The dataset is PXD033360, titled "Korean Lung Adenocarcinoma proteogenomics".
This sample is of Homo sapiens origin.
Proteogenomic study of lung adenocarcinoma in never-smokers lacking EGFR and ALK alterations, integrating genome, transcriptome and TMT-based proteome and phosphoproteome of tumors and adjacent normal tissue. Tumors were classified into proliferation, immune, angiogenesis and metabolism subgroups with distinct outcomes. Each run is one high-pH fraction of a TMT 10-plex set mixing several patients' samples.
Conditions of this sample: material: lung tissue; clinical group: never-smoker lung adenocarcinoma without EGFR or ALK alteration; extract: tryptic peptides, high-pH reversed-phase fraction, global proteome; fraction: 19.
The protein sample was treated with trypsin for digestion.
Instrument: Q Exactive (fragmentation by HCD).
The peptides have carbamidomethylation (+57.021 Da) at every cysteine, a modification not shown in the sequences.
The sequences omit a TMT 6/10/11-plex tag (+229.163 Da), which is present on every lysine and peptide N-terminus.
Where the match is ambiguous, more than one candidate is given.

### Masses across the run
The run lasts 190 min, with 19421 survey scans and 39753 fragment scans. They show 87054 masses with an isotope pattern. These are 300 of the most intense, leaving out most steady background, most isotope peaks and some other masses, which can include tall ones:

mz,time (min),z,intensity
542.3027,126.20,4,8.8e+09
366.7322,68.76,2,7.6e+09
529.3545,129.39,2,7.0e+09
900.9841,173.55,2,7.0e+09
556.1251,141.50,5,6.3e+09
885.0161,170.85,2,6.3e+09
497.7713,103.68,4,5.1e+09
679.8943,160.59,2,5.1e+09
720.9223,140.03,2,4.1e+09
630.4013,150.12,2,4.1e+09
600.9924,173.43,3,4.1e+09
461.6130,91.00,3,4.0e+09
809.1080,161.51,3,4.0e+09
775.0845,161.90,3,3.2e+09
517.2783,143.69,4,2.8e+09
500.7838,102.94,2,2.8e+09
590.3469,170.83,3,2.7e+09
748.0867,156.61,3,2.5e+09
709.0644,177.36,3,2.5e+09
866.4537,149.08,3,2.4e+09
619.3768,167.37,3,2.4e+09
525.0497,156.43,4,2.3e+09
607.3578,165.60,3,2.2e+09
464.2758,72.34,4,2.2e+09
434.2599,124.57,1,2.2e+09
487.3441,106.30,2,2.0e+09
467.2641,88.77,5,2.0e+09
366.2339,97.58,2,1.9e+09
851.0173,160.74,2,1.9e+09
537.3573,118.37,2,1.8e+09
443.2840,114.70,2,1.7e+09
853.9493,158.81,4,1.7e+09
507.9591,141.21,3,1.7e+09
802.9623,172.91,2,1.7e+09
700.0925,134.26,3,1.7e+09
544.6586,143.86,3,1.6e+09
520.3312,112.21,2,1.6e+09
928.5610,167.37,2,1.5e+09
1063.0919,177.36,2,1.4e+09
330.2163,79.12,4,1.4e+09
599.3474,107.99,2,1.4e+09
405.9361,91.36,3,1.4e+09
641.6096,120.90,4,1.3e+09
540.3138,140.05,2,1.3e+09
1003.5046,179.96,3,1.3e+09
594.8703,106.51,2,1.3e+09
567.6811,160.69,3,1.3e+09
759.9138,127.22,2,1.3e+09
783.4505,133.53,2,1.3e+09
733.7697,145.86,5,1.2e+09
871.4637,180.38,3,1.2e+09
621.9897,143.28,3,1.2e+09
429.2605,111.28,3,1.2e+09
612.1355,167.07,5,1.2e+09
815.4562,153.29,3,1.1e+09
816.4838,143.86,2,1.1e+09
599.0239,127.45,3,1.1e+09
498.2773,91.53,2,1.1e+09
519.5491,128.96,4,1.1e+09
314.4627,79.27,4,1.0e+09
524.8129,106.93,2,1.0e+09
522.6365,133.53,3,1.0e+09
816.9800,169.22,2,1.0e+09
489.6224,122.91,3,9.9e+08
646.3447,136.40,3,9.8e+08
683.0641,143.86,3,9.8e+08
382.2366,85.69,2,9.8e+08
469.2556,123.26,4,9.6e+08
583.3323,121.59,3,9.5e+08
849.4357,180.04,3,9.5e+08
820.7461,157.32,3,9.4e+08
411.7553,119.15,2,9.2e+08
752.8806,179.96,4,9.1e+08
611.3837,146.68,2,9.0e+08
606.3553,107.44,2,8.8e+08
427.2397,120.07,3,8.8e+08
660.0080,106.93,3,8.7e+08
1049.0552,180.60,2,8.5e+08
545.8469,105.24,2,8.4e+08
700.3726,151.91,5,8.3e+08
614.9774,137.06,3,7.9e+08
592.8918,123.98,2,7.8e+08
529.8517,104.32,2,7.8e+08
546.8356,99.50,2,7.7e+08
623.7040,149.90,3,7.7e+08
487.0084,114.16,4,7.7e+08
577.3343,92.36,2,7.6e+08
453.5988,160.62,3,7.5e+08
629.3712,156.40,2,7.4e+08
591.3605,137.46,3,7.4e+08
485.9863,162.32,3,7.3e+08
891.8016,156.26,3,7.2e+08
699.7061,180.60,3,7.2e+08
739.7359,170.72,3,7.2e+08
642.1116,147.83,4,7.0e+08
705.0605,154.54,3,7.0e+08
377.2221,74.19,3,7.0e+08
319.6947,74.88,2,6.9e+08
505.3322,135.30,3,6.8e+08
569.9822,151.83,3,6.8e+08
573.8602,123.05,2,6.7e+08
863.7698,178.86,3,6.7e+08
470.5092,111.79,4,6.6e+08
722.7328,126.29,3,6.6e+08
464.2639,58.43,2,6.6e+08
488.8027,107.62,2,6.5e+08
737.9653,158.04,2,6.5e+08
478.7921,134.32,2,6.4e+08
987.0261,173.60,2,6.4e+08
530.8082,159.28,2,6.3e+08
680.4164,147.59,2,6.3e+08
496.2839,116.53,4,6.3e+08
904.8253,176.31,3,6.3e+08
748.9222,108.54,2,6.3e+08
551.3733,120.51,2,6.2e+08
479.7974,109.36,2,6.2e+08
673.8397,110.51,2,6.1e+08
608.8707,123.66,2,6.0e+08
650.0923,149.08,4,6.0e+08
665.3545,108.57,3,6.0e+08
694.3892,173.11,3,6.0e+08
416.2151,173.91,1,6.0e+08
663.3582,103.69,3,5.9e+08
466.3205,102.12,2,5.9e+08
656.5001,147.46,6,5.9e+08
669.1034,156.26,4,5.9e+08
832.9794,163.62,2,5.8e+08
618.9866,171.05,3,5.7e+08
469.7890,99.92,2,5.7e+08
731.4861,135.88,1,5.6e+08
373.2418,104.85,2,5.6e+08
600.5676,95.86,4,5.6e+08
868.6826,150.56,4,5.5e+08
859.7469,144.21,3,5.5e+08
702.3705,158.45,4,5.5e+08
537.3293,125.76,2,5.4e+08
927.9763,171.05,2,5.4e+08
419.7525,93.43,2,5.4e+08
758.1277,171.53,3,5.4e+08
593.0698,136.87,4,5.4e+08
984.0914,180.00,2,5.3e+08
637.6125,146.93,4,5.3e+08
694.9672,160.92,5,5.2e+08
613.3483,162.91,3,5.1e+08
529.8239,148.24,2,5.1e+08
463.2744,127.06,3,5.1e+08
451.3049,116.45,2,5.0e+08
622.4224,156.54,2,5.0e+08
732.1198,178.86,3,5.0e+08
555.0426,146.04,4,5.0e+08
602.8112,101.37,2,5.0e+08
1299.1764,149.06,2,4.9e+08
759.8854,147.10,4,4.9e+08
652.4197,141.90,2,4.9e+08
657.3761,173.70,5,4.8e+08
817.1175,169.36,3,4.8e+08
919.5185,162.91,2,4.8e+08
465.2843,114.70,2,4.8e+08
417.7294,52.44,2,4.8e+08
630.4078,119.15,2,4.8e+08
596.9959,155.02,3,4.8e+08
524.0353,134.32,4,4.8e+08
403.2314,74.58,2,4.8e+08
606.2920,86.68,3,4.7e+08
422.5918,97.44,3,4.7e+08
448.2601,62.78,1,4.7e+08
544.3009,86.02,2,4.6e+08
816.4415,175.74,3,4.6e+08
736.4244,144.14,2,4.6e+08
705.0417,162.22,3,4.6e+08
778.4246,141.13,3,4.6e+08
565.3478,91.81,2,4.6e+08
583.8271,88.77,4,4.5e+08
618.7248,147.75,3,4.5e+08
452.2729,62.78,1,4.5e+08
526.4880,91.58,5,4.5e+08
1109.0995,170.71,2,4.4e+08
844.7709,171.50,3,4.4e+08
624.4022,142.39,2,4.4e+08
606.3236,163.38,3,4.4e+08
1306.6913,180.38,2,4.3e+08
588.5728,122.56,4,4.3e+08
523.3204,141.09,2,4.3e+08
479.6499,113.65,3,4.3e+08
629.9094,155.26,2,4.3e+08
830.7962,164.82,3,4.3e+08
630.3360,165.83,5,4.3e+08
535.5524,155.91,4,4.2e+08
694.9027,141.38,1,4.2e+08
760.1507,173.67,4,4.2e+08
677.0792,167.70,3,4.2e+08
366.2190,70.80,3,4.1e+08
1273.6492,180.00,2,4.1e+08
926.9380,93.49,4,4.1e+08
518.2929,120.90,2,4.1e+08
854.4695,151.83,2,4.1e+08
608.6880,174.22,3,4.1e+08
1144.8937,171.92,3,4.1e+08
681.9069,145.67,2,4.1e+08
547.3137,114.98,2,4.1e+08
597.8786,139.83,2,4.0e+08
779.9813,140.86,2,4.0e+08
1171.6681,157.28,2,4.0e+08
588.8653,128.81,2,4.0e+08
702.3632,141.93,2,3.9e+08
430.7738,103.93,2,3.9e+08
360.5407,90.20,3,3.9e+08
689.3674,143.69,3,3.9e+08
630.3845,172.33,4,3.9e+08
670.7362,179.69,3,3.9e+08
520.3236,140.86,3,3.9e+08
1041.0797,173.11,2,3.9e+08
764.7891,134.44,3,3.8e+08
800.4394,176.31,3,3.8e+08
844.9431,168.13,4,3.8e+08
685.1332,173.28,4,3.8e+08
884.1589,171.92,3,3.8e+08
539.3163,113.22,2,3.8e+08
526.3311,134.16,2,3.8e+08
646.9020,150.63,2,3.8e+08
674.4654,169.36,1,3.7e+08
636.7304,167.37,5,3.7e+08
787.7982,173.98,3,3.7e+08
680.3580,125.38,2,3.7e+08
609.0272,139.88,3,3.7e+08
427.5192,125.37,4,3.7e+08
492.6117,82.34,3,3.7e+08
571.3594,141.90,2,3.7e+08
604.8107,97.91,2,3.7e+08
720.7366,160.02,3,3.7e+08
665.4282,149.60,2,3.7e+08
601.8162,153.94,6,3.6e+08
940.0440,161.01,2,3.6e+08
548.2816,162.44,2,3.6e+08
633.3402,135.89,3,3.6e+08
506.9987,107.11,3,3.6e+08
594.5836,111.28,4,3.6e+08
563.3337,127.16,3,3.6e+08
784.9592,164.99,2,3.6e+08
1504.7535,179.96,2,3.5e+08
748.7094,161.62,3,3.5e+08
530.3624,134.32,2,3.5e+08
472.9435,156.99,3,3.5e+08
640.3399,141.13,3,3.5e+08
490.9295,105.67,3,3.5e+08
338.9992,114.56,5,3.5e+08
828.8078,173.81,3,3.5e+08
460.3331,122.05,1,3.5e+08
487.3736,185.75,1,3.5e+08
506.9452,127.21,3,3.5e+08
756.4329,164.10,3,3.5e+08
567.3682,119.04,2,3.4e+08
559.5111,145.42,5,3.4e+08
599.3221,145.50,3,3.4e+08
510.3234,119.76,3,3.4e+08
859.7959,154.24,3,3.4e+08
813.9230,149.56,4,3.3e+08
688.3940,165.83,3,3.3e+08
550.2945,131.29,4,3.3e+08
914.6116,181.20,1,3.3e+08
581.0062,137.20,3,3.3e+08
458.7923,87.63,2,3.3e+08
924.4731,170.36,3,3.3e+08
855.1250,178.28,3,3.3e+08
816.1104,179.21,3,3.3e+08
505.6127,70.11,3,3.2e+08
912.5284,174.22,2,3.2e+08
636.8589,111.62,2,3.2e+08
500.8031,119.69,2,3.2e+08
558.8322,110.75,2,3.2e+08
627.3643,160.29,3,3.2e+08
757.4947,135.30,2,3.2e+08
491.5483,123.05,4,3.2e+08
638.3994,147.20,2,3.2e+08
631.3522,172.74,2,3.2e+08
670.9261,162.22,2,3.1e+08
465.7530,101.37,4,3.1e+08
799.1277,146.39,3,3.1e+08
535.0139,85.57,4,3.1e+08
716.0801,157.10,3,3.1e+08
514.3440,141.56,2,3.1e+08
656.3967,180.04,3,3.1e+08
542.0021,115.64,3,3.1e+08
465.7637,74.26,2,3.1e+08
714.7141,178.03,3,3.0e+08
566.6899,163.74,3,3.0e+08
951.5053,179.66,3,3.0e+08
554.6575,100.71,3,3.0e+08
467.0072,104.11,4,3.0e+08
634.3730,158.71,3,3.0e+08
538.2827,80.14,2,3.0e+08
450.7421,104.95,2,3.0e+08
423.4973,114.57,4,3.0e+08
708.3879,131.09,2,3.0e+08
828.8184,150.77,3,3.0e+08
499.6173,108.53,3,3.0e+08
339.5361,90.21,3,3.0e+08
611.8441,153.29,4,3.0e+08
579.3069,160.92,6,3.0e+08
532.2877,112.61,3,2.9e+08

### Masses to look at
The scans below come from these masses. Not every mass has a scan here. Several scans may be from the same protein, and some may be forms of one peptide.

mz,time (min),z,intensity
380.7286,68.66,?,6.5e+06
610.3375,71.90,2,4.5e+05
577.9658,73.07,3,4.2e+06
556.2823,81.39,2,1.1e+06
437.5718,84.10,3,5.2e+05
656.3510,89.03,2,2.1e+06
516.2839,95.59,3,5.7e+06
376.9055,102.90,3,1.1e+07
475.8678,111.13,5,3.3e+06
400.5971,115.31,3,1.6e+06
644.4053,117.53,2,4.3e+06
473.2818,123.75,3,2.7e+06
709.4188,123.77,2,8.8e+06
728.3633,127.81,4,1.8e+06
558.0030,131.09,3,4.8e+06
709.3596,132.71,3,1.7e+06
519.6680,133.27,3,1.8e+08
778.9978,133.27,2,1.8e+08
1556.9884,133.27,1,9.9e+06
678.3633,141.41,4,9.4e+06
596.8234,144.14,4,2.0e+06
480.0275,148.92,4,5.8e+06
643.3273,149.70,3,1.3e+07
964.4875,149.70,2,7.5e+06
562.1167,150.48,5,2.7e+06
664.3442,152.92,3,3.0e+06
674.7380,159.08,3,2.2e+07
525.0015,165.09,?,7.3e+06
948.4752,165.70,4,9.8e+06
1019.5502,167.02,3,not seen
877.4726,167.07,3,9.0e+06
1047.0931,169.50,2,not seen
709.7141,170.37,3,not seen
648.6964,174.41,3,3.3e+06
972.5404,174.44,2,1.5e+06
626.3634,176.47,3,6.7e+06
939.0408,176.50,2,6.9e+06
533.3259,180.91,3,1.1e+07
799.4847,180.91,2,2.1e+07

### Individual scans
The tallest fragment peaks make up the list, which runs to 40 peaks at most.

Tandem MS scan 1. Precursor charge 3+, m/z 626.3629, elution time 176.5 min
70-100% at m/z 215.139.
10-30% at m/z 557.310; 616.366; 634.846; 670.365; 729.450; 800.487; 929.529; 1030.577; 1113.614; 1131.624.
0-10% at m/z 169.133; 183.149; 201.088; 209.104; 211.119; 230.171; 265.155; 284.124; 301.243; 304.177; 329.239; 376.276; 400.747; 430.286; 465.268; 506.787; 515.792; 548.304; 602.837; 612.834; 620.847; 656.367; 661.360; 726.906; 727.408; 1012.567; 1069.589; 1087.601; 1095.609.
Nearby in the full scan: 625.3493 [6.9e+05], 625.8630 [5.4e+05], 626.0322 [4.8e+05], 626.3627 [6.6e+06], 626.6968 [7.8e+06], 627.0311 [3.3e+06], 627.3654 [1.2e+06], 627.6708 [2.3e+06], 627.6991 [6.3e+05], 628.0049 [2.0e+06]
Assigned peaks:
y2	215.139
b1	329.239
b2	430.286
b3	616.366
b4	729.450
b5	800.487
b6	929.529
b7	1030.577
b8	1131.624
b9^2	634.846
b10^2	670.365
b11^2	726.906
b7-18	1012.567
b8-18	1113.614
b10-18^2	661.360
a1	301.243
AE internal	201.088
HA internal	209.104
cleaved tag	230.171
b11^2 isotope	727.408
Peptide: VTWLAETTHALPIPV
Probability correct: 99%
From: Bifunctional glutamate/proline--tRNA ligase (EPRS1, P07814)

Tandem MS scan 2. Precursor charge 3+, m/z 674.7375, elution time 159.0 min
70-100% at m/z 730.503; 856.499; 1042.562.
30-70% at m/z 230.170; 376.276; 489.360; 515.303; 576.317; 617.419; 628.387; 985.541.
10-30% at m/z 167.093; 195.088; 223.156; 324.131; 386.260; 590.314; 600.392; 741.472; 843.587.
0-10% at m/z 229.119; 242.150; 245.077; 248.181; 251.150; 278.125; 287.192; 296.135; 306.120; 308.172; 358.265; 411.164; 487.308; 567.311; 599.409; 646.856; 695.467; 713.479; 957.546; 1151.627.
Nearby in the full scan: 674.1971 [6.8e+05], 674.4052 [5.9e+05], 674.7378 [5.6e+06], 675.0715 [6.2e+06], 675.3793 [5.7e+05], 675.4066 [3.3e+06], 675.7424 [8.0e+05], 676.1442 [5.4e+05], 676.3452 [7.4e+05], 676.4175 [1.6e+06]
Assigned peaks:
y1	376.276
y2	489.360
y3	617.419
y4	730.503
y5	843.587
b1	287.192
b2	386.260
b3	515.303
b4	628.387
b5	741.472
b6	856.499
b7	985.541
b8	1042.562
b9^2	590.314
b10^2	646.856
y3-18	599.409
y3-17	600.392
y4-17	713.479
a2	358.265
a3	487.308
a7	957.546
GH-28 internal	167.093
GH internal	195.088
HI-28 internal	223.156
VE internal	229.119
LQ internal	242.150
DE internal	245.077
HI internal	251.150
EGH-18 internal	306.120
GHI internal	308.172
EGH internal	324.131
cleaved tag	230.170
Peptide: GVEILDEGHILQLK
Probability correct: 99%
From: Hemicentin-1 (HMCN1, Q96RW7)

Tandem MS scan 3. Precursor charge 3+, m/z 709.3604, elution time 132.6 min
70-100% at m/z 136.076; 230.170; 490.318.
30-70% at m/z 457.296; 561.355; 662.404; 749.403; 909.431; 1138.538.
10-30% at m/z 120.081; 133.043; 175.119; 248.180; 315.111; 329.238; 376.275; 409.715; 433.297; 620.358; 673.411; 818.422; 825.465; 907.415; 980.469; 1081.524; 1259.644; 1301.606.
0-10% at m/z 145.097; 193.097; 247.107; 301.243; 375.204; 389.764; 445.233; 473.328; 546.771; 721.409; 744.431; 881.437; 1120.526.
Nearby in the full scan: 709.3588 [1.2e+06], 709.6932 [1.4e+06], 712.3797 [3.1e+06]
Assigned peaks:
y1	376.275
y2	433.297
y3	490.318
y4	561.355
y5	662.404
y6	825.465
b1	329.238
b2	457.296
b3	620.358
b4	749.403
b5	909.431
b6	980.469
b7	1081.524
b8	1138.538
b9	1301.606
b8-18	1120.526
a1	301.243
a4	721.409
a5	881.437
immonium C(cam)	133.043
immonium Y	136.076
cleaved tag	230.170
Peptide: VQYECATGYYTAGGK
Probability correct: 99%
From: Coagulation factor XIII B chain (F13B, P05160)

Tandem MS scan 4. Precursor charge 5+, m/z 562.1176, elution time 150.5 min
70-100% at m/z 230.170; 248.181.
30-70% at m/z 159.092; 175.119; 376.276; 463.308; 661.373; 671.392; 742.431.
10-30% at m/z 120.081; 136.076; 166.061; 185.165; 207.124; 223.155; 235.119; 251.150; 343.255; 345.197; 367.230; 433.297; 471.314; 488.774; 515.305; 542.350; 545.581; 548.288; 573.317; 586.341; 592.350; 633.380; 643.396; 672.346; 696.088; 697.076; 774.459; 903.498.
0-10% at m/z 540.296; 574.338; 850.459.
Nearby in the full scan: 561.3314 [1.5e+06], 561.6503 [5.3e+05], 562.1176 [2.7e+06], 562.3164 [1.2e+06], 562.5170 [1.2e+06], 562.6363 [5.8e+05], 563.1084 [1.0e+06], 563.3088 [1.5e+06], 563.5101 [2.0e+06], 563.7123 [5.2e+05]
Assigned peaks:
y1	175.119
y5^2	345.197
b1	343.255
b2	471.314
b3	542.350
b4	671.392
b5	742.431
b7^2	488.774
y15-17^2	850.459
b9-17^2	586.341
a4	643.396
PGRVFD internal	672.346
immonium F	120.081
cleaved tag	230.170
Peptide: LQAEAPHIVVGTPGRVFDMLNRR with an M+1 precursor
Probability correct: 90%
From: Eukaryotic initiation factor 4A-II (EIF4A2, Q14240)

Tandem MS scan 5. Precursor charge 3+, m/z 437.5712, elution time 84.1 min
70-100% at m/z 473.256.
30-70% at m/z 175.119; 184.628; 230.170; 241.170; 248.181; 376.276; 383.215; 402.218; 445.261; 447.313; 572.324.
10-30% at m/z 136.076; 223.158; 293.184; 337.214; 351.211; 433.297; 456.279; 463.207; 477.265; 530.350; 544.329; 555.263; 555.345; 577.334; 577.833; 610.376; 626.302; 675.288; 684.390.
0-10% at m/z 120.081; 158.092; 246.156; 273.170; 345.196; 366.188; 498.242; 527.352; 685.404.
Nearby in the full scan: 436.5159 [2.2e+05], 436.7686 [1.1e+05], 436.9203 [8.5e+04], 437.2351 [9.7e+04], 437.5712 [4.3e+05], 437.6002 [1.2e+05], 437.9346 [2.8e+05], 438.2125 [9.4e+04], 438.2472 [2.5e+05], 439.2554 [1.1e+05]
Assigned peaks:
y1	175.119
y2	246.156
y3	383.215
y4	498.242
y5	555.263
y6	626.302
b1	345.196
b2	402.218
b3	473.256
b4	572.324
b5	685.404
y1-17	158.092
y3-17	366.188
a3	445.261
a4	544.329
cleaved tag	230.170
Peptide: DGAVLAGN[+0.9840]HAR
Probability correct: 99%
From: Hemicentin-1 (HMCN1, Q96RW7)

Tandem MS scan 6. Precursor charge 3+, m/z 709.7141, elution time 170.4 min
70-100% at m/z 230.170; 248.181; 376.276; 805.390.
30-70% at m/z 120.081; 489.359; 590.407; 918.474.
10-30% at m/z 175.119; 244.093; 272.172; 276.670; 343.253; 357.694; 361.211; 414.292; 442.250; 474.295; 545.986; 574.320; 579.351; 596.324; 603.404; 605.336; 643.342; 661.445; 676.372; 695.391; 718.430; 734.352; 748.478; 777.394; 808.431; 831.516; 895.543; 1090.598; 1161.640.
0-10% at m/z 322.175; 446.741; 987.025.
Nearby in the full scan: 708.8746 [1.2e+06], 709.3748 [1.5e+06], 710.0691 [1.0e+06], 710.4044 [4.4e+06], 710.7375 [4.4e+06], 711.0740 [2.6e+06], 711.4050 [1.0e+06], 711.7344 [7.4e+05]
Assigned peaks:
y1	376.276
y2	489.359
y3	590.407
y4	661.445
y5	748.478
y6	895.543
y9^2	605.336
b1	343.253
b2	414.292
b3	574.320
b4	734.352
b5	805.390
b6	918.474
a5	777.394
QD internal	244.093
immonium F	120.081
cleaved tag	230.170
Peptide: LACCALQDAFSATLK
Probability correct: 99%
From: Brefeldin A-inhibited guanine nucleotide-exchange protein 3 (ARFGEF3, Q5TH69)

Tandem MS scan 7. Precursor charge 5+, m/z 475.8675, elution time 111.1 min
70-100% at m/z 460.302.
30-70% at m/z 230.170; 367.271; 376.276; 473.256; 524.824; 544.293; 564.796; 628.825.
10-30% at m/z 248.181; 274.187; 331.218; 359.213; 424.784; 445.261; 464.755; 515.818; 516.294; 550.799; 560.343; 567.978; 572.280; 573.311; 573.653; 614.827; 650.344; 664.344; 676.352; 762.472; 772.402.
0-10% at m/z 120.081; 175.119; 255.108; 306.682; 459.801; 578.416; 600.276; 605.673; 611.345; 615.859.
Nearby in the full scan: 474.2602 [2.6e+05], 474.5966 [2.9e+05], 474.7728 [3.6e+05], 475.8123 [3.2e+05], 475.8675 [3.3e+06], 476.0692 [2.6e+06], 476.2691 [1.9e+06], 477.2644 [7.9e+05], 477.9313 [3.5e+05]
Assigned peaks:
y1	376.276
y2^2	367.271
y3^2	424.784
y4^2	460.302
y5^2	524.824
y6^2	560.343
y11^3	573.653
y12^3	611.345
b1	359.213
b2	473.256
b3	544.293
b5	772.402
b6^2	464.755
b8^2	564.796
b9^2	628.825
b10^2	664.344
y5-18^2	515.818
y7-17^2	615.859
a1	331.218
a2	445.261
a3	516.294
cleaved tag	230.170
Peptide: ENAIDRAEQAEADKK
Probability correct: 50%
Not ruled out: ENALDRAEQAEADKK - 50%
Leucine and isoleucine cannot be told apart here.
From: Tropomyosin alpha-1 chain (TPM1, P09493) (or a close relative)

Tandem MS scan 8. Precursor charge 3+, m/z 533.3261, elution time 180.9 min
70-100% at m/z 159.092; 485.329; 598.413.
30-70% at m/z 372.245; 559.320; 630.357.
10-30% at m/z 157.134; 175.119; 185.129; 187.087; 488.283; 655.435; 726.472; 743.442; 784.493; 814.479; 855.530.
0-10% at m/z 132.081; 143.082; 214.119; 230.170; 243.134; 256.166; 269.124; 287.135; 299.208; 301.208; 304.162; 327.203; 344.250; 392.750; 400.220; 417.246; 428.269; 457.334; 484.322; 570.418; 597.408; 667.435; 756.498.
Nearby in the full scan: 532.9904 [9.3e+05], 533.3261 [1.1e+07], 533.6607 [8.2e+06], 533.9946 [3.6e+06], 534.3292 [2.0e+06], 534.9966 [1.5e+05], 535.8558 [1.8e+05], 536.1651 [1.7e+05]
Assigned peaks:
y1	175.119
y2	304.162
y3	417.246
y4	488.283
y5	559.320
y6	630.357
y7	743.442
y8	814.479
b1	301.208
b2	372.245
b3	485.329
b4	598.413
b5	784.493
b6	855.530
y2-17	287.135
y3-17	400.220
a2	344.250
a3	457.334
a4	570.418
a5	756.498
AA internal	143.082
AL-28 internal	157.134
AL internal	185.129
AAA internal	214.119
LE internal	243.134
ALA internal	256.166
ALAA internal	327.203
immonium W	159.092
cleaved tag	230.170
Peptide: AALLWALAAALER
Probability correct: 99%
From: Aldehyde dehydrogenase family 16 member A1 (ALDH16A1, Q8IZ83)

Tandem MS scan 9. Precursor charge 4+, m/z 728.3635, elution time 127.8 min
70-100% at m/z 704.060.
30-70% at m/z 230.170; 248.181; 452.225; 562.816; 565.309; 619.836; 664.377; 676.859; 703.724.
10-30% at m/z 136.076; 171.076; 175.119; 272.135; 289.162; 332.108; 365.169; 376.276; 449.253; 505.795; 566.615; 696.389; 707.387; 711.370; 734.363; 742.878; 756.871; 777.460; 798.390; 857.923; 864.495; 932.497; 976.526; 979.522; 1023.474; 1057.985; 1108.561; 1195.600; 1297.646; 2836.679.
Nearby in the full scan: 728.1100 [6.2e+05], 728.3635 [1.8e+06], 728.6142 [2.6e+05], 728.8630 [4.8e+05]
Assigned peaks:
y1	175.119
y2	289.162
y3	452.225
y4	565.309
y5	664.377
y6	777.460
y7	864.495
y8	979.522
y9	1108.561
y10	1195.600
b6^2	449.253
b7^2	505.795
b8^2	562.816
b9^2	619.836
b10^2	676.859
b11^2	756.871
b13^2	857.923
b16^2	1023.474
y2-17	272.135
b4-17	696.389
b12-18^2	798.390
b17-18^2	1057.985
SED internal	332.108
immonium Y	136.076
cleaved tag	230.170
Peptide: ERPTPSLNNNCTTSEDSLVLYNR with an M+1 precursor
Probability correct: 99%
From: Bifunctional glutamate/proline--tRNA ligase (EPRS1, P07814)

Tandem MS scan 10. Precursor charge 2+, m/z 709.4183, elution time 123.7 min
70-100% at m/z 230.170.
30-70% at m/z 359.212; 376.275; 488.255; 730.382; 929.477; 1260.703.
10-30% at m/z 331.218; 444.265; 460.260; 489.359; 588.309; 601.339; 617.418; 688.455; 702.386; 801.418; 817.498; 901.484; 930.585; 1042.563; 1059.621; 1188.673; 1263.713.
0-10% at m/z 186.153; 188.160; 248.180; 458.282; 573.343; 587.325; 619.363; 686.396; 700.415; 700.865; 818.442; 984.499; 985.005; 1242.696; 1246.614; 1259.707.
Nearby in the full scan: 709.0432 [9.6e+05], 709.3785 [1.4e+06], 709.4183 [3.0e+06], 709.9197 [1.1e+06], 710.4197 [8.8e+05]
Assigned peaks:
y1	376.275
y2	489.359
y3	617.418
y4	688.455
y5	817.498
y6	930.585
y7	1059.621
b1	359.212
b2	488.255
b3	601.339
b4	730.382
b5	801.418
b6	929.477
b7	1042.563
a1	331.218
a2	460.260
a3	573.343
a4	702.386
a6	901.484
prec-18^2	700.415
cleaved tag	230.170
Peptide: EELEAQLK
Probability correct: 80%
Not ruled out: EEIEAQIK - 15%
Leucine and isoleucine cannot be told apart here.
From: 26S proteasome non-ATPase regulatory subunit 9 (PSMD9, O00233) (or a close relative)

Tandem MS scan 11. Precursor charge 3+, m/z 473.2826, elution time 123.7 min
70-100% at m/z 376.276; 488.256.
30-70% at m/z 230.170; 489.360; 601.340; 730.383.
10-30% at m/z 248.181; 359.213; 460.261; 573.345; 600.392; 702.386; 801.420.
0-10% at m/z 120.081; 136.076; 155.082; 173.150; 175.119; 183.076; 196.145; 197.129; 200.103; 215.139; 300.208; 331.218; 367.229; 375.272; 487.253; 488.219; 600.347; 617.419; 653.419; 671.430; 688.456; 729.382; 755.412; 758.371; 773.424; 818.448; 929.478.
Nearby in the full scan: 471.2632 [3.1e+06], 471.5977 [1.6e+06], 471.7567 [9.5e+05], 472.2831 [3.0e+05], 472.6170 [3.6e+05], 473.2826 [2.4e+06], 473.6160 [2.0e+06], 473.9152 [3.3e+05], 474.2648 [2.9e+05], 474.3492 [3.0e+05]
Assigned peaks:
y1	376.276
y2	489.360
y3	617.419
y4	688.456
b1	359.213
b2	488.256
b3	601.340
b4	730.383
b5	801.420
b6	929.478
y3-17	600.392
y4-17	671.430
a1	331.218
a2	460.261
a3	573.345
a4	702.386
a5	773.424
AQ internal	200.103
cleaved tag	230.170
Peptide: EELEAQLK
Probability correct: 80%
Not ruled out: EEIEAQIK - 15%
Leucine and isoleucine cannot be told apart here.
From: 26S proteasome non-ATPase regulatory subunit 9 (PSMD9, O00233) (or a close relative)

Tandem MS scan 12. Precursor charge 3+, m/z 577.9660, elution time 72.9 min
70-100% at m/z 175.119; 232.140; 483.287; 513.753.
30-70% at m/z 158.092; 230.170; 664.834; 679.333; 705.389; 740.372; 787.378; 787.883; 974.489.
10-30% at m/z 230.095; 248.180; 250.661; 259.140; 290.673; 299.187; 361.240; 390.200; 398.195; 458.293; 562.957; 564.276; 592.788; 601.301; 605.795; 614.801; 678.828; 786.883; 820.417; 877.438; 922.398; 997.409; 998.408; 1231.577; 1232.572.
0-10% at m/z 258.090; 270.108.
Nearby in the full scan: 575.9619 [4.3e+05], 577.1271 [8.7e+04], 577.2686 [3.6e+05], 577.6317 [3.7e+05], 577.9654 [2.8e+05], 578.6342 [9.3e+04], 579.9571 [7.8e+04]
Assigned peaks:
y1	175.119
y6	705.389
y7	820.417
y8	877.438
y9	974.489
y11	1231.577
b3^2	250.661
b4^2	299.187
b8^2	513.753
b9^2	564.276
b10^2	614.801
b11^2	678.828
y1-17	158.092
y2-17	259.140
b3-17	483.287
b4-17^2	290.673
b5-17	740.372
b10-18^2	605.795
PC-28 internal	230.095
PC internal	258.090
PGD internal	270.108
cleaved tag	230.170
b11^2 isotope	679.333
y11 isotope	1232.572
Peptide: GGRPCPGDTTQVTR with an M+1 precursor
Probability correct: 99%
From: Hemicentin-1 (HMCN1, Q96RW7)

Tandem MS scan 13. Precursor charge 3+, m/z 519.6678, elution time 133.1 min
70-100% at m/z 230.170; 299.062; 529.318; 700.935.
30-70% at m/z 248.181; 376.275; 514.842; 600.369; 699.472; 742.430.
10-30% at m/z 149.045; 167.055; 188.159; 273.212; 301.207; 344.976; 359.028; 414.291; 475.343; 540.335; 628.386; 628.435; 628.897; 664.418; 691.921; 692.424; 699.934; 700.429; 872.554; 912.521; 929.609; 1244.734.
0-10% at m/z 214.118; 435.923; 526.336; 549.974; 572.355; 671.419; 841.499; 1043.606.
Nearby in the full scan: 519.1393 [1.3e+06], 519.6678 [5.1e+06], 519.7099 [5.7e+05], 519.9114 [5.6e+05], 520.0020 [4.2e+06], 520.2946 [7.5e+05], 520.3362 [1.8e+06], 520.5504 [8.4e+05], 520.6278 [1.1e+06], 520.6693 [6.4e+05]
Assigned peaks:
y1	376.275
y6	929.609
y7^2	514.842
y8^2	572.355
y9^2	628.897
b1	301.207
b2	414.291
b3	529.318
b4	628.386
b5	742.430
b6	841.499
y3-17	628.435
y4-17	699.472
a1	273.212
VN internal	214.118
cleaved tag	230.170
Peptide: ALDVNVALRK
Probability correct: 99%
From: Retinol-binding protein 1 (RBP1, P09455)

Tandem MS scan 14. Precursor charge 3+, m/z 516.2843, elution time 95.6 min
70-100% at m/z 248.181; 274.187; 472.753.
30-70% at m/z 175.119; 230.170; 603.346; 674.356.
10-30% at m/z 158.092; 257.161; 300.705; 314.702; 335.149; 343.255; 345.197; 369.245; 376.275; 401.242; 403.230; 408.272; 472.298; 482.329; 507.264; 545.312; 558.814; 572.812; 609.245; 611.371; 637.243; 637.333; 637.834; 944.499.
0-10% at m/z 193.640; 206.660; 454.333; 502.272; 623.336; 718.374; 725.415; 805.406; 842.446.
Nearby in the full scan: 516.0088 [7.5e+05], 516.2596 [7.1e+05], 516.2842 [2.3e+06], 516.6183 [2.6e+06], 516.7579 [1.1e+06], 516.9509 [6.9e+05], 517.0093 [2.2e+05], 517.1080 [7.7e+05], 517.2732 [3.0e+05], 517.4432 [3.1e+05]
Assigned peaks:
y1	175.119
y2	274.187
y3	403.230
y5	603.346
y6	718.374
y7	805.406
b1^2	193.640
b3^2	314.702
b6	944.499
b6^2	472.753
b8^2	572.812
b9^2	637.333
y1-17	158.092
y2-17	257.161
b2-17	482.329
b3-17	611.371
b4-17	725.415
b7-18^2	507.264
cleaved tag	230.170
b9^2 isotope	637.834
Peptide: RIENSDSLEVR
Probability correct: 99%
From: Hemicentin-1 (HMCN1, Q96RW7)

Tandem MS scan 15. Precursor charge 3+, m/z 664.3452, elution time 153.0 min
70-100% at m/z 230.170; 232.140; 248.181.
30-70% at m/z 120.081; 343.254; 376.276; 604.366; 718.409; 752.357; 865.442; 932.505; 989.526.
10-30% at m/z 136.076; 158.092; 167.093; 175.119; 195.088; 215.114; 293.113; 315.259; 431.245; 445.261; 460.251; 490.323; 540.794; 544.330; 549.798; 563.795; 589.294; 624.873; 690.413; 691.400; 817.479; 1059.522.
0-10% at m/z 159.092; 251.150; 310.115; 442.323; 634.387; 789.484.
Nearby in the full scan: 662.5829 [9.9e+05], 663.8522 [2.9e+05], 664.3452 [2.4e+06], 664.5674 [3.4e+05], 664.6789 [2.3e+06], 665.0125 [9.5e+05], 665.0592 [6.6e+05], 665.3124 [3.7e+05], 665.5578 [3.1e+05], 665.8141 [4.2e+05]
Assigned peaks:
y1	175.119
y2	232.140
y4	460.251
y5	589.294
y6	752.357
y7	865.442
y9	1059.522
b1	343.254
b2	490.323
b3	604.366
b4	718.409
b5	817.479
b6	932.505
b7	989.526
b8^2	563.795
y1-17	158.092
y2-17	215.114
a1	315.259
a4	690.413
a5	789.484
GH-28 internal	167.093
GH internal	195.088
HL internal	251.150
YE internal	293.113
DGH internal	310.115
immonium F	120.081
immonium Y	136.076
cleaved tag	230.170
Peptide: LFNNVDGHLYELDGR
Probability correct: 99%
From: Ubiquitin carboxyl-terminal hydrolase isozyme L1 (UCHL1, P09936)

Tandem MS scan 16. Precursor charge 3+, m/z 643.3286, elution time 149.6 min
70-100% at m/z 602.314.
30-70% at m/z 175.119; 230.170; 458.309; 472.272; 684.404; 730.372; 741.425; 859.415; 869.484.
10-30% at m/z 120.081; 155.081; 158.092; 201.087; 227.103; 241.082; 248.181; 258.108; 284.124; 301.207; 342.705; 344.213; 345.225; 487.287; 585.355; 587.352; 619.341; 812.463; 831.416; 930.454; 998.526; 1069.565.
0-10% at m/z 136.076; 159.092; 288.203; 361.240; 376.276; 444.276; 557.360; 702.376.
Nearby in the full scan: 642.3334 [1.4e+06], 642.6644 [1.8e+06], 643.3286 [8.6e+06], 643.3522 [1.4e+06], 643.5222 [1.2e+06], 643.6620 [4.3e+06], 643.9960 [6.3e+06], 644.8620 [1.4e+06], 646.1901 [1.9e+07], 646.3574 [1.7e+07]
Assigned peaks:
y1	175.119
y2	288.203
y3	345.225
y4	458.309
y5	587.352
y6	684.404
y6^2	342.705
y7	741.425
y8	812.463
y9	869.484
y10	998.526
y11	1069.565
b1	301.207
b2	487.287
b3	602.314
b4	730.372
b5	859.415
b6	930.454
y1-17	158.092
a4	702.376
a5	831.416
GP internal	155.081
EA internal	201.087
PE internal	227.103
QE internal	258.108
GPE internal	284.124
immonium W	159.092
cleaved tag	230.170
Peptide: AWDQEAEGAGPELGLR
Probability correct: 99%
From: Aldehyde dehydrogenase family 16 member A1 (ALDH16A1, Q8IZ83)

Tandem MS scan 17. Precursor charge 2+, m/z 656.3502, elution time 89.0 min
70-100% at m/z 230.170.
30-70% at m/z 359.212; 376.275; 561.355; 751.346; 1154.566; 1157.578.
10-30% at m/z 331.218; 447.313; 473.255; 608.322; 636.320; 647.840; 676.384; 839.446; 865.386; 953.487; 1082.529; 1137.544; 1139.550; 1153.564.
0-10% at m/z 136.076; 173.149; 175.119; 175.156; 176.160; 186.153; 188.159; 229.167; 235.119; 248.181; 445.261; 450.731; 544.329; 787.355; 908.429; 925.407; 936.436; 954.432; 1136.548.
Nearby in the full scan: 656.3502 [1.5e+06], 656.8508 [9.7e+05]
Assigned peaks:
y1	376.275
y2	447.313
y3	561.355
y4	676.384
y5	839.446
y6	953.487
b1	359.212
b2	473.255
b3	636.320
b4	751.346
b5	865.386
y3-17	544.329
a1	331.218
a2	445.261
a3	608.322
prec-17^2	647.840
immonium Y	136.076
cleaved tag	230.170
Peptide: ENYDNAK
Probability correct: 99%
From: Attractin (ATRN, O75882) (or a close relative)

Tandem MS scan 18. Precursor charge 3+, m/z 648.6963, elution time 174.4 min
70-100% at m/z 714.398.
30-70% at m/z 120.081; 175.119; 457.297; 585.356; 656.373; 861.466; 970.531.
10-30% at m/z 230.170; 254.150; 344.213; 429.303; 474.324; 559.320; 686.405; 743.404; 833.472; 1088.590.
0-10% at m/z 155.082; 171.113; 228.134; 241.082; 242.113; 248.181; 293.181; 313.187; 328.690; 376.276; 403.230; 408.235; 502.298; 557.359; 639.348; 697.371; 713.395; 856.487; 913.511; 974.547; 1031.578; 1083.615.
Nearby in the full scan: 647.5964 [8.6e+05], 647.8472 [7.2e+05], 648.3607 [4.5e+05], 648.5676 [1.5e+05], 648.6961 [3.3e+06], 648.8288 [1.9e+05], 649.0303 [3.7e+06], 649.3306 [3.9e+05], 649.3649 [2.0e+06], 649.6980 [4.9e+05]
Assigned peaks:
y1	175.119
y3	403.230
y4	502.298
y5	559.320
y6	656.373
y6^2	328.690
y7	743.404
y8	856.487
y9	913.511
y10	970.531
y11	1083.615
b1	344.213
b2	457.297
b3	585.356
b4	714.398
b5	861.466
b6	974.547
b7	1031.578
b8	1088.590
y6-17	639.348
b4-17	697.371
a2	429.303
a3	557.359
a4	686.405
a5	833.472
PG internal	155.082
LG internal	171.113
LGG internal	228.134
SPG internal	242.113
PGV internal	254.150
immonium F	120.081
cleaved tag	230.170
Peptide: NLQEFLGGLSPGVLDR
Probability correct: 99%
From: General transcription factor IIH subunit 4 (GTF2H4, Q92759)

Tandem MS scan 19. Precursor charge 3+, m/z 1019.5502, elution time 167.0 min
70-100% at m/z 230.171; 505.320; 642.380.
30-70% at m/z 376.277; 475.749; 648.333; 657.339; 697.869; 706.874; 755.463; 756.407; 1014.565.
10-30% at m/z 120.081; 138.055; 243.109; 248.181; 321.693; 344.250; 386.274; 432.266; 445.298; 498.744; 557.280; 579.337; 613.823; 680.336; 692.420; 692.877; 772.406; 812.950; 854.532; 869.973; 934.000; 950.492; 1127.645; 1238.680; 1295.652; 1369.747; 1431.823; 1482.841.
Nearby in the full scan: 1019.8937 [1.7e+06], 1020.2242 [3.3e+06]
Assigned peaks:
y1	376.277
y10	1431.823
b2	432.266
b3	579.337
b4	692.420
b9	1295.652
immonium F	120.081
cleaved tag	230.171
Peptide: TTFLMVDEEQTVPFALRDENLK with an M+2 precursor
Probability correct: 80%
From: Hemicentin-1 (HMCN1, Q96RW7), if the peptide is right

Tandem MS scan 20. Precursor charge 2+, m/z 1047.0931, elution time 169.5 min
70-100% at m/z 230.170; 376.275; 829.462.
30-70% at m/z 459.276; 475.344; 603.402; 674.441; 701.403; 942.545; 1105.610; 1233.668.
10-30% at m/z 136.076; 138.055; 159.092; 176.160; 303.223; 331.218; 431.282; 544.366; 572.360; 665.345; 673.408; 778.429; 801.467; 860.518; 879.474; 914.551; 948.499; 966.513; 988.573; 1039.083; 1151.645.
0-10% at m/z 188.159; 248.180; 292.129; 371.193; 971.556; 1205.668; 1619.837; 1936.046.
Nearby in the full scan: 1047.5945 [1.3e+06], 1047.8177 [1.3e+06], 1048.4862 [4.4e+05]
Assigned peaks:
y1	376.275
y2	475.344
y3	603.402
y4	674.441
y5	860.518
y6	988.573
y7	1151.645
b1	331.218
b2	459.276
b3	572.360
b4	701.403
b5	829.462
b6	942.545
b7	1105.610
b8	1233.668
y6-17	971.556
a1	303.223
a2	431.282
a3	544.366
a4	673.408
a5	801.467
a6	914.551
a8	1205.668
YQ internal	292.129
QLE internal	371.193
immonium Y	136.076
immonium W	159.092
cleaved tag	230.170
Peptide: TQLEQLYQWAQVK
Probability correct: 99%
From: Glutamate--cysteine ligase regulatory subunit (GCLM, P48507)

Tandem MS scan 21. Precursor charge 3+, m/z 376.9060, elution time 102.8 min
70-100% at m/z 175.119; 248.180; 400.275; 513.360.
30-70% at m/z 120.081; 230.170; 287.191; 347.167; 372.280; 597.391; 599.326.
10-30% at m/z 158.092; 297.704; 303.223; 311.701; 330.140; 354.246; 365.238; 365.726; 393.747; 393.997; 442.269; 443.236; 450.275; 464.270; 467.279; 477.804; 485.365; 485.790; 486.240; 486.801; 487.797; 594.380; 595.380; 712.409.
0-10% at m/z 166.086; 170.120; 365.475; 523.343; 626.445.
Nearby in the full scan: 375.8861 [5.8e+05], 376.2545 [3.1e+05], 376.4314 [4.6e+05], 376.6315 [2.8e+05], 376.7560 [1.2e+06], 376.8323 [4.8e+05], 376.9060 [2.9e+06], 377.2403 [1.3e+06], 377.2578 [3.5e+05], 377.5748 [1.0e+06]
Assigned peaks:
y1	175.119
y3	347.167
b1	287.191
b2	400.275
b3	513.360
b4	626.445
b7^2	477.804
y1-17	158.092
y3-17	330.140
y4-17	486.240
y5-17	599.326
y6-17	712.409
a2	372.280
a3	485.365
cleaved tag	230.170
Peptide: GLLLRGDR
Probability correct: 99%
From: Zinc finger RNA-binding protein 2 (ZFR2, Q9UPR6) (or a close relative)

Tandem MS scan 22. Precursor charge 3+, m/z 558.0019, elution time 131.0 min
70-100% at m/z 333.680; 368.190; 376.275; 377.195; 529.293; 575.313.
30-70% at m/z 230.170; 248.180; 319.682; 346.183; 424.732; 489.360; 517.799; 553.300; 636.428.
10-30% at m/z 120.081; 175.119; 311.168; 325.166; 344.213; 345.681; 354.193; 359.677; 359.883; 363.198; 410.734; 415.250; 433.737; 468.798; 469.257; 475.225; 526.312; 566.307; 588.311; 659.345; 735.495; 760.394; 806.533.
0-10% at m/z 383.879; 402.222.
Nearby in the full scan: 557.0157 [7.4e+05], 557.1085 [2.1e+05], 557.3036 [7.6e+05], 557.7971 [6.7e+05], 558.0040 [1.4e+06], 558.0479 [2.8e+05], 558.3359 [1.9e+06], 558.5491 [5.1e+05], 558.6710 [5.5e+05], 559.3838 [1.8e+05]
Assigned peaks:
y1	376.275
y2	489.360
y3	636.428
y4	735.495
y5	806.533
b1	344.213
b2	415.250
b3	529.293
b4^2	333.680
b5^2	377.195
b6^2	433.737
b7^2	469.257
b4-17^2	325.166
b5-18^2	368.190
b6-18^2	424.732
immonium F	120.081
cleaved tag	230.170
Peptide: NANHSLAVFIK
Probability correct: 99%
From: Dedicator of cytokinesis protein 9 (DOCK9, Q9BZ29)

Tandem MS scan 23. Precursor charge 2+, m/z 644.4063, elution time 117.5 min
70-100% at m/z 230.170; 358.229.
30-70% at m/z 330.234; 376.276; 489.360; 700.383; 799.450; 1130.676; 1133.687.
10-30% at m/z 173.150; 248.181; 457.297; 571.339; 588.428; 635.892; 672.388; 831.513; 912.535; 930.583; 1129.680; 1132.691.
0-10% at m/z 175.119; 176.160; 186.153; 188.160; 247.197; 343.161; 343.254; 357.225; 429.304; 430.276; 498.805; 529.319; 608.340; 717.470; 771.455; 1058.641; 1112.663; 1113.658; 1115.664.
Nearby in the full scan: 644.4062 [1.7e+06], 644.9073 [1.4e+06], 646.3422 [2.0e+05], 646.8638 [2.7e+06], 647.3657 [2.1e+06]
Assigned peaks:
y1	376.276
y2	489.360
y3	588.428
y4	717.470
y5	831.513
y6	930.583
b1	358.229
b2	457.297
b3	571.339
b4	700.383
b5	799.450
b6	912.535
a1	330.234
a2	429.304
a4	672.388
a5	771.455
prec-17^2	635.892
VNE internal	343.161
cleaved tag	230.170
Peptide: QVNEVLK
Probability correct: 99%
From: Hemicentin-1 (HMCN1, Q96RW7)

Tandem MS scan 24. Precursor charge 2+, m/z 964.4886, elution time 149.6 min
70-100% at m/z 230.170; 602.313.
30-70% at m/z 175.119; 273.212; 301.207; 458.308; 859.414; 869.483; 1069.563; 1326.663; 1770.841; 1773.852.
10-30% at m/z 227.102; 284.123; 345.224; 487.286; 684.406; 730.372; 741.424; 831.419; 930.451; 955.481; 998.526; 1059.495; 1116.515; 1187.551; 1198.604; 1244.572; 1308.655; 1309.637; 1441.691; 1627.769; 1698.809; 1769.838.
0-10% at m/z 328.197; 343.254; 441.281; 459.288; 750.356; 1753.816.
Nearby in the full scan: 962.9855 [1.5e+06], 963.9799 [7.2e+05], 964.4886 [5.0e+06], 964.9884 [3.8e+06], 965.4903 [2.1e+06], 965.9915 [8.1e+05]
The same neutral mass as scan 16, at another charge and at about the same time. Shared peaks include scan 16's y1, y3, y4, y6, y7, y9, y10 and y11.
Assigned peaks:
y1	175.119
y3	345.224
y4	458.308
y6	684.406
y7	741.424
y9	869.483
y10	998.526
y11	1069.563
y12	1198.604
y13	1326.663
y14	1441.691
y15	1627.769
b1	301.207
b2	487.286
b3	602.313
b4	730.372
b5	859.414
b6	930.451
b7	1059.495
b8	1116.515
b9	1187.551
b10	1244.572
y3-17	328.197
y4-17	441.281
y13-18	1308.655
y13-17	1309.637
a1	273.212
a2	459.288
a5	831.419
prec-18^2	955.481
PE internal	227.102
GPE internal	284.123
cleaved tag	230.170
Peptide: AWDQEAEGAGPELGLR
Probability correct: 99%
From: Aldehyde dehydrogenase family 16 member A1 (ALDH16A1, Q8IZ83)

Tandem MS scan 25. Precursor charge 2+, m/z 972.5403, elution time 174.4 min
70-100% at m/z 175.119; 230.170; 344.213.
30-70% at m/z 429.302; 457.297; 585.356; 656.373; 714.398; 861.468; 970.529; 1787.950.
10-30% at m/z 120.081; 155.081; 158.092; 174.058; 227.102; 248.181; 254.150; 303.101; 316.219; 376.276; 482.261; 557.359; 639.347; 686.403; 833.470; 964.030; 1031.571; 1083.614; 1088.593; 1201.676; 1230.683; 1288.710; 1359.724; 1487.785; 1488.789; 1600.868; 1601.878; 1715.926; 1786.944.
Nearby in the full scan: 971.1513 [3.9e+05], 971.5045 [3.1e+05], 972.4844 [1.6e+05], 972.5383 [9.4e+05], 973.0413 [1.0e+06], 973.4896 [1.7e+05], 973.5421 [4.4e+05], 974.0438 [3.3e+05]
Same neutral mass as scan 18, at another charge and at about the same time. The peaks in common include scan 18's b4, b5, b7, b8, y1, y6, y10 and y11.
Assigned peaks:
y1	175.119
y6	656.373
y10	970.529
y11	1083.614
y12	1230.683
y13	1359.724
y14	1487.785
y15	1600.868
b1	344.213
b2	457.297
b3	585.356
b4	714.398
b5	861.468
b7	1031.571
b8	1088.593
b9	1201.676
b10	1288.710
y1-17	158.092
y6-17	639.347
a1	316.219
a2	429.302
a3	557.359
a4	686.403
a5	833.470
prec-17^2	964.030
PG internal	155.081
PGV internal	254.150
PGVLD internal	482.261
immonium F	120.081
cleaved tag	230.170
y14 isotope	1488.789
y15 isotope	1601.878
Peptide: NLQEFLGGLSPGVLDR
Probability correct: 99%
From: General transcription factor IIH subunit 4 (GTF2H4, Q92759)

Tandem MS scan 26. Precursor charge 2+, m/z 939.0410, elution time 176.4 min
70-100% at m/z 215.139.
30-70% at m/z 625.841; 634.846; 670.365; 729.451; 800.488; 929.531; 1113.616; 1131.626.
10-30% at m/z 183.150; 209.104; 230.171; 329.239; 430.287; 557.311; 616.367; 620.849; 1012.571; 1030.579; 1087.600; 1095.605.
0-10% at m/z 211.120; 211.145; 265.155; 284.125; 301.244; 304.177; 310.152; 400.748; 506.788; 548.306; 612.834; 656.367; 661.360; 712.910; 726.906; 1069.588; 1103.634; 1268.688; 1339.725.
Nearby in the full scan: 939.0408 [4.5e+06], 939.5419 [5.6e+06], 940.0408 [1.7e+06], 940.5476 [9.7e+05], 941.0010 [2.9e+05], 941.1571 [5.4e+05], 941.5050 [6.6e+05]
Same neutral mass as scan 1, in a different charge state and at about the same time. Shared peaks include scan 1's b5, b6, b7, b8, b9^2, b10^2, b11^2 and y2.
Assigned peaks:
y2	215.139
b1	329.239
b2	430.287
b3	616.367
b4	729.451
b5	800.488
b6	929.531
b7	1030.579
b8	1131.626
b9	1268.688
b9^2	634.846
b10	1339.725
b10^2	670.365
b11^2	726.906
b7-18	1012.571
b8-18	1113.616
b9-18^2	625.841
b10-18^2	661.360
a1	301.244
a8	1103.634
LP-28 internal	183.150
HA internal	209.104
LP internal	211.145
THA internal	310.152
cleaved tag	230.171
Peptide: VTWLAETTHALPIPV
Probability correct: 99%
From: Bifunctional glutamate/proline--tRNA ligase (EPRS1, P07814)

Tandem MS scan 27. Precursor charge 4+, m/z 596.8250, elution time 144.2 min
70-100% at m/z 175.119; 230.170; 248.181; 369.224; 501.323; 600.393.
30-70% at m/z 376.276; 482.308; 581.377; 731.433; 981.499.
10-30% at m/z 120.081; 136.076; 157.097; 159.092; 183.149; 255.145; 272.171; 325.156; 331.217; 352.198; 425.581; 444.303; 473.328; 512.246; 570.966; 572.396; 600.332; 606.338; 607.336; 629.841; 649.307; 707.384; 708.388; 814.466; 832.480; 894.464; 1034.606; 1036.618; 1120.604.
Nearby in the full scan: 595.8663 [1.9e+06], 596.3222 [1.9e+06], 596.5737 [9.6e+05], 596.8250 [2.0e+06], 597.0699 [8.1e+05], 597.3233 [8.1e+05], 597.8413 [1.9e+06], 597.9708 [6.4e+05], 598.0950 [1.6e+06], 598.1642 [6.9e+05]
Assigned peaks:
y1	175.119
y2	272.171
y3	369.224
y4	482.308
y5	581.377
b1	331.217
b2	444.303
b3	501.323
b4	600.393
b5	731.433
b6	832.480
b9^2	600.332
y2-17	255.145
y3-17	352.198
y11-64	1120.604
b6-18	814.466
a3	473.328
a4	572.396
GV internal	157.097
cleaved tag	230.170
Peptide: TIGVMTMVHGDNM[+15.9949]GLVLPPR with an M+1 precursor
Probability correct: 80%
Not ruled out: TIGVMTM[+15.9949]VHGDNMGLVLPPR with an M+1 precursor - 5%
These differ only in where the modification sits.
From: Bifunctional glutamate/proline--tRNA ligase (EPRS1, P07814)

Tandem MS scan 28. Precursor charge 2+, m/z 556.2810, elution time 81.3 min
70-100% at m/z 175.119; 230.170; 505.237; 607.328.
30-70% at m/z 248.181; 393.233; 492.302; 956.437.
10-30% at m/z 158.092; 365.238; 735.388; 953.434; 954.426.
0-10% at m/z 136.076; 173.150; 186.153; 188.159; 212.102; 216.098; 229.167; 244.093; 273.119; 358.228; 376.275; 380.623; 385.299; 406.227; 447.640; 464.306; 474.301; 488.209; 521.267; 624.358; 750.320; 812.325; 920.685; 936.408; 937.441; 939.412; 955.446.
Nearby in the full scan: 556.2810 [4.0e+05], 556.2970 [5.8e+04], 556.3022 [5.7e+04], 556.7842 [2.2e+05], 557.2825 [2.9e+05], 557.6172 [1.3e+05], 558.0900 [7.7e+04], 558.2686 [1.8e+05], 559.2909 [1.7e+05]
Assigned peaks:
y1	175.119
y4	505.237
b1	393.233
b2	492.302
b3	607.328
b4	735.388
b6	937.441
y1-17	158.092
y2-17	273.119
y4-17	488.209
a1	365.238
a2	464.306
QS internal	216.098
DQ internal	244.093
immonium Y	136.076
cleaved tag	230.170
Peptide: YVDQSDR
Probability correct: 95%
From: Transmembrane protein 119 (TMEM119, Q4V9L6)

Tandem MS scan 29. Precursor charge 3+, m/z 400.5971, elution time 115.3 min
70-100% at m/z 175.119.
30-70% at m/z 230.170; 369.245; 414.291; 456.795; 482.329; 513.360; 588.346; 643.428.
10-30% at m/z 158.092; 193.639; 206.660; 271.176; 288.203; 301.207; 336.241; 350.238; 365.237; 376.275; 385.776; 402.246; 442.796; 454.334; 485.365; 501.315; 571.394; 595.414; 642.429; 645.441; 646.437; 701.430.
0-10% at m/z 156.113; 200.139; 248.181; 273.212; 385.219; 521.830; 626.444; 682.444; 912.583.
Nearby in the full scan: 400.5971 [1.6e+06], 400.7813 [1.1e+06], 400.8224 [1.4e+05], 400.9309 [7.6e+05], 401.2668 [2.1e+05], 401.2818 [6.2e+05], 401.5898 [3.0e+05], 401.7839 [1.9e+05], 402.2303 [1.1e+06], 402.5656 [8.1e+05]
Assigned peaks:
y1	175.119
y2	288.203
y3	402.246
y4	501.315
y5	588.346
y6	701.430
b1^2	193.639
b4^2	350.238
b6	912.583
b6^2	456.795
y1-17	158.092
y2-17	271.176
y3-17	385.219
b2-17	482.329
b3-17	595.414
b4-17	682.444
cleaved tag	230.170
Peptide: RLLSVNIR
Probability correct: 99%
From: Bifunctional glutamate/proline--tRNA ligase (EPRS1, P07814)

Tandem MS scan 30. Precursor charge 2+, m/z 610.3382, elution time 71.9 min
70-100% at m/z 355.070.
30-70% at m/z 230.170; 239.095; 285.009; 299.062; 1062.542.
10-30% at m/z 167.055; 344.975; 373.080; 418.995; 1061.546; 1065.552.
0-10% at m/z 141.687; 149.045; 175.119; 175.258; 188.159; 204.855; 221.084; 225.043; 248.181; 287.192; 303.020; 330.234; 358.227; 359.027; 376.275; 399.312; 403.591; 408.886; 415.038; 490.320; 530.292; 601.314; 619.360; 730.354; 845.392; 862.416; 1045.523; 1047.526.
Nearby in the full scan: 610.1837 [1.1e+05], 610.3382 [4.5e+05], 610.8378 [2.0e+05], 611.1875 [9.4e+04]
Assigned peaks:
y1	376.275
y2	490.320
y3	619.360
b1	287.192
b2	358.227
b5	601.314
b6	730.354
a2	330.234
cleaved tag	230.170
Peptide: GAGGEENK
Probability correct: 75%
From: Signal recognition particle subunit SRP68 (SRP68, Q9UHB9), if the peptide is right

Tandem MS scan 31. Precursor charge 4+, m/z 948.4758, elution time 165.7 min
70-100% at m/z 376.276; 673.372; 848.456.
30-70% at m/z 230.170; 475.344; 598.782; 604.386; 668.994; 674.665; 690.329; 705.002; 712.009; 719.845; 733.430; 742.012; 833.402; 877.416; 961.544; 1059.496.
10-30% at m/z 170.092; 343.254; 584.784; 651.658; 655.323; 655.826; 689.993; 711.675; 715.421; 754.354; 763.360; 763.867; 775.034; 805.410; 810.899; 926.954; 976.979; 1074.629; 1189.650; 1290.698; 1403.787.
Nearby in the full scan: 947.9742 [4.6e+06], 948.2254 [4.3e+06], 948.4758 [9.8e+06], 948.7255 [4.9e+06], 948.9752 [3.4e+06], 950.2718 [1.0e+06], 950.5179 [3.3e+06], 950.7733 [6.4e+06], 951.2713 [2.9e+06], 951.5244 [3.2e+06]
Assigned peaks:
y1	376.276
y2	475.344
y3	604.386
y4	733.430
y5	848.456
y6	961.544
y7	1074.629
y8	1189.650
y9	1290.698
y10	1403.787
b1	343.254
b4	673.372
b5	833.402
b7	1059.496
b8^2	598.782
b9^2	655.323
b10^2	719.845
b11^2	763.360
b13^2	877.416
b14^2	926.954
y4-18	715.421
b11-18^2	754.354
b12-18^2	810.899
a5	805.410
cleaved tag	230.170
b9^2 isotope	655.826
b11^2 isotope	763.867
Peptide: ITNDCPEHLESIDVM[+15.9949]CQVLTDLIDEEVK with an M+1 precursor
Probability correct: 98%
From: Lysophospholipase-like protein 1 (LYPLAL1, Q5VWZ2)

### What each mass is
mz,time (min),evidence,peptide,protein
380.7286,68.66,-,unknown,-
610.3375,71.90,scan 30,GAGGEENK (uncertain),"SRP68, if the peptide is right"
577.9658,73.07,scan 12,GGRPCPGDTTQVTR with an M+1 precursor,HMCN1
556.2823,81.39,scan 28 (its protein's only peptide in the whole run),YVDQSDR,TMEM119 (rests on one peptide)
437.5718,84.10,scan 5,DGAVLAGN[+0.9840]HAR,HMCN1
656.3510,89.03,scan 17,ENYDNAK,ATRN (or a close relative)
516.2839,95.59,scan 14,RIENSDSLEVR,HMCN1
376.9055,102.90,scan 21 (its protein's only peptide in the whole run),GLLLRGDR,ZFR2 (or a close relative) (rests on one peptide)
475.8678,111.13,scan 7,ENAIDRAEQAEADKK (I or L uncertain),TPM1 (or a close relative)
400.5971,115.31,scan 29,RLLSVNIR,EPRS1
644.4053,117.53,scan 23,QVNEVLK,HMCN1
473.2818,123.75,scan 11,EELEAQLK (I or L uncertain),PSMD9 (or a close relative)
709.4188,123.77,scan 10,EELEAQLK (I or L uncertain),PSMD9 (or a close relative)
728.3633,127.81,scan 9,ERPTPSLNNNCTTSEDSLVLYNR with an M+1 precursor,EPRS1
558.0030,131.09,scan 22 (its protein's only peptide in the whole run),NANHSLAVFIK,DOCK9 (rests on one peptide)
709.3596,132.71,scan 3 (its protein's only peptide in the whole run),VQYECATGYYTAGGK,F13B (rests on one peptide)
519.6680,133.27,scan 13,ALDVNVALRK,RBP1
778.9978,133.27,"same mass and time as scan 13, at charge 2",ALDVNVALRK,RBP1
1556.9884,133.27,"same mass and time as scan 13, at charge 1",ALDVNVALRK,RBP1
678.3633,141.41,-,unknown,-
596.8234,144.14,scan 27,TIGVMTMVHGDNM[+15.9949]GLVLPPR with an M+1 precursor (site uncertain),EPRS1
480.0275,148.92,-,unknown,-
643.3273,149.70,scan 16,AWDQEAEGAGPELGLR,ALDH16A1
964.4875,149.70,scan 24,AWDQEAEGAGPELGLR,ALDH16A1
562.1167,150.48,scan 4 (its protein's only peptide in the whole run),LQAEAPHIVVGTPGRVFDMLNRR with an M+1 precursor,EIF4A2 (rests on one peptide)
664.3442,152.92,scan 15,LFNNVDGHLYELDGR,UCHL1
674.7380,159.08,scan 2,GVEILDEGHILQLK,HMCN1
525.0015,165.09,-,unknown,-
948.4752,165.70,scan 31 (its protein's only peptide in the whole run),ITNDCPEHLESIDVM[+15.9949]CQVLTDLIDEEVK with an M+1 precursor,LYPLAL1 (rests on one peptide)
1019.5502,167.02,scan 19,TTFLMVDEEQTVPFALRDENLK with an M+2 precursor (uncertain),"HMCN1, if the peptide is right"
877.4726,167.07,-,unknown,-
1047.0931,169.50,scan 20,TQLEQLYQWAQVK,GCLM
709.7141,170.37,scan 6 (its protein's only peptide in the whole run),LACCALQDAFSATLK,ARFGEF3 (rests on one peptide)
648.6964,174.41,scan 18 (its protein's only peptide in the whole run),NLQEFLGGLSPGVLDR,GTF2H4 (rests on one peptide)
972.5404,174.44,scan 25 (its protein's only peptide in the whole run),NLQEFLGGLSPGVLDR,GTF2H4 (rests on one peptide)
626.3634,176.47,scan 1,VTWLAETTHALPIPV,EPRS1
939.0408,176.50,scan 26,VTWLAETTHALPIPV,EPRS1
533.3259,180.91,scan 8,AALLWALAAALER,ALDH16A1
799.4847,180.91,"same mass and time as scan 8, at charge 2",AALLWALAAALER,ALDH16A1

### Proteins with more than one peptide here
- Scans 1, 9, 26, 27 and 29: 4 peptides of Bifunctional glutamate/proline--tRNA ligase (EPRS1, P07814). These scans cover residues 607-621, 734-756, 1279-1298 and 1333-1340 of its 1512 residues.
- Scans 2, 5, 12, 14 and 23: 5 peptides of Hemicentin-1 (HMCN1, Q96RW7). These scans cover residues 204-210, 2338-2351, 3191-3201, 3749-3759 and 4849-4862 of its 5635 residues. Scan 19 may belong here too.
- Scans 8, 16 and 24: 2 peptides of Aldehyde dehydrogenase family 16 member A1 (ALDH16A1, Q8IZ83). These scans cover residues 589-601 and 774-789 of its 802 residues.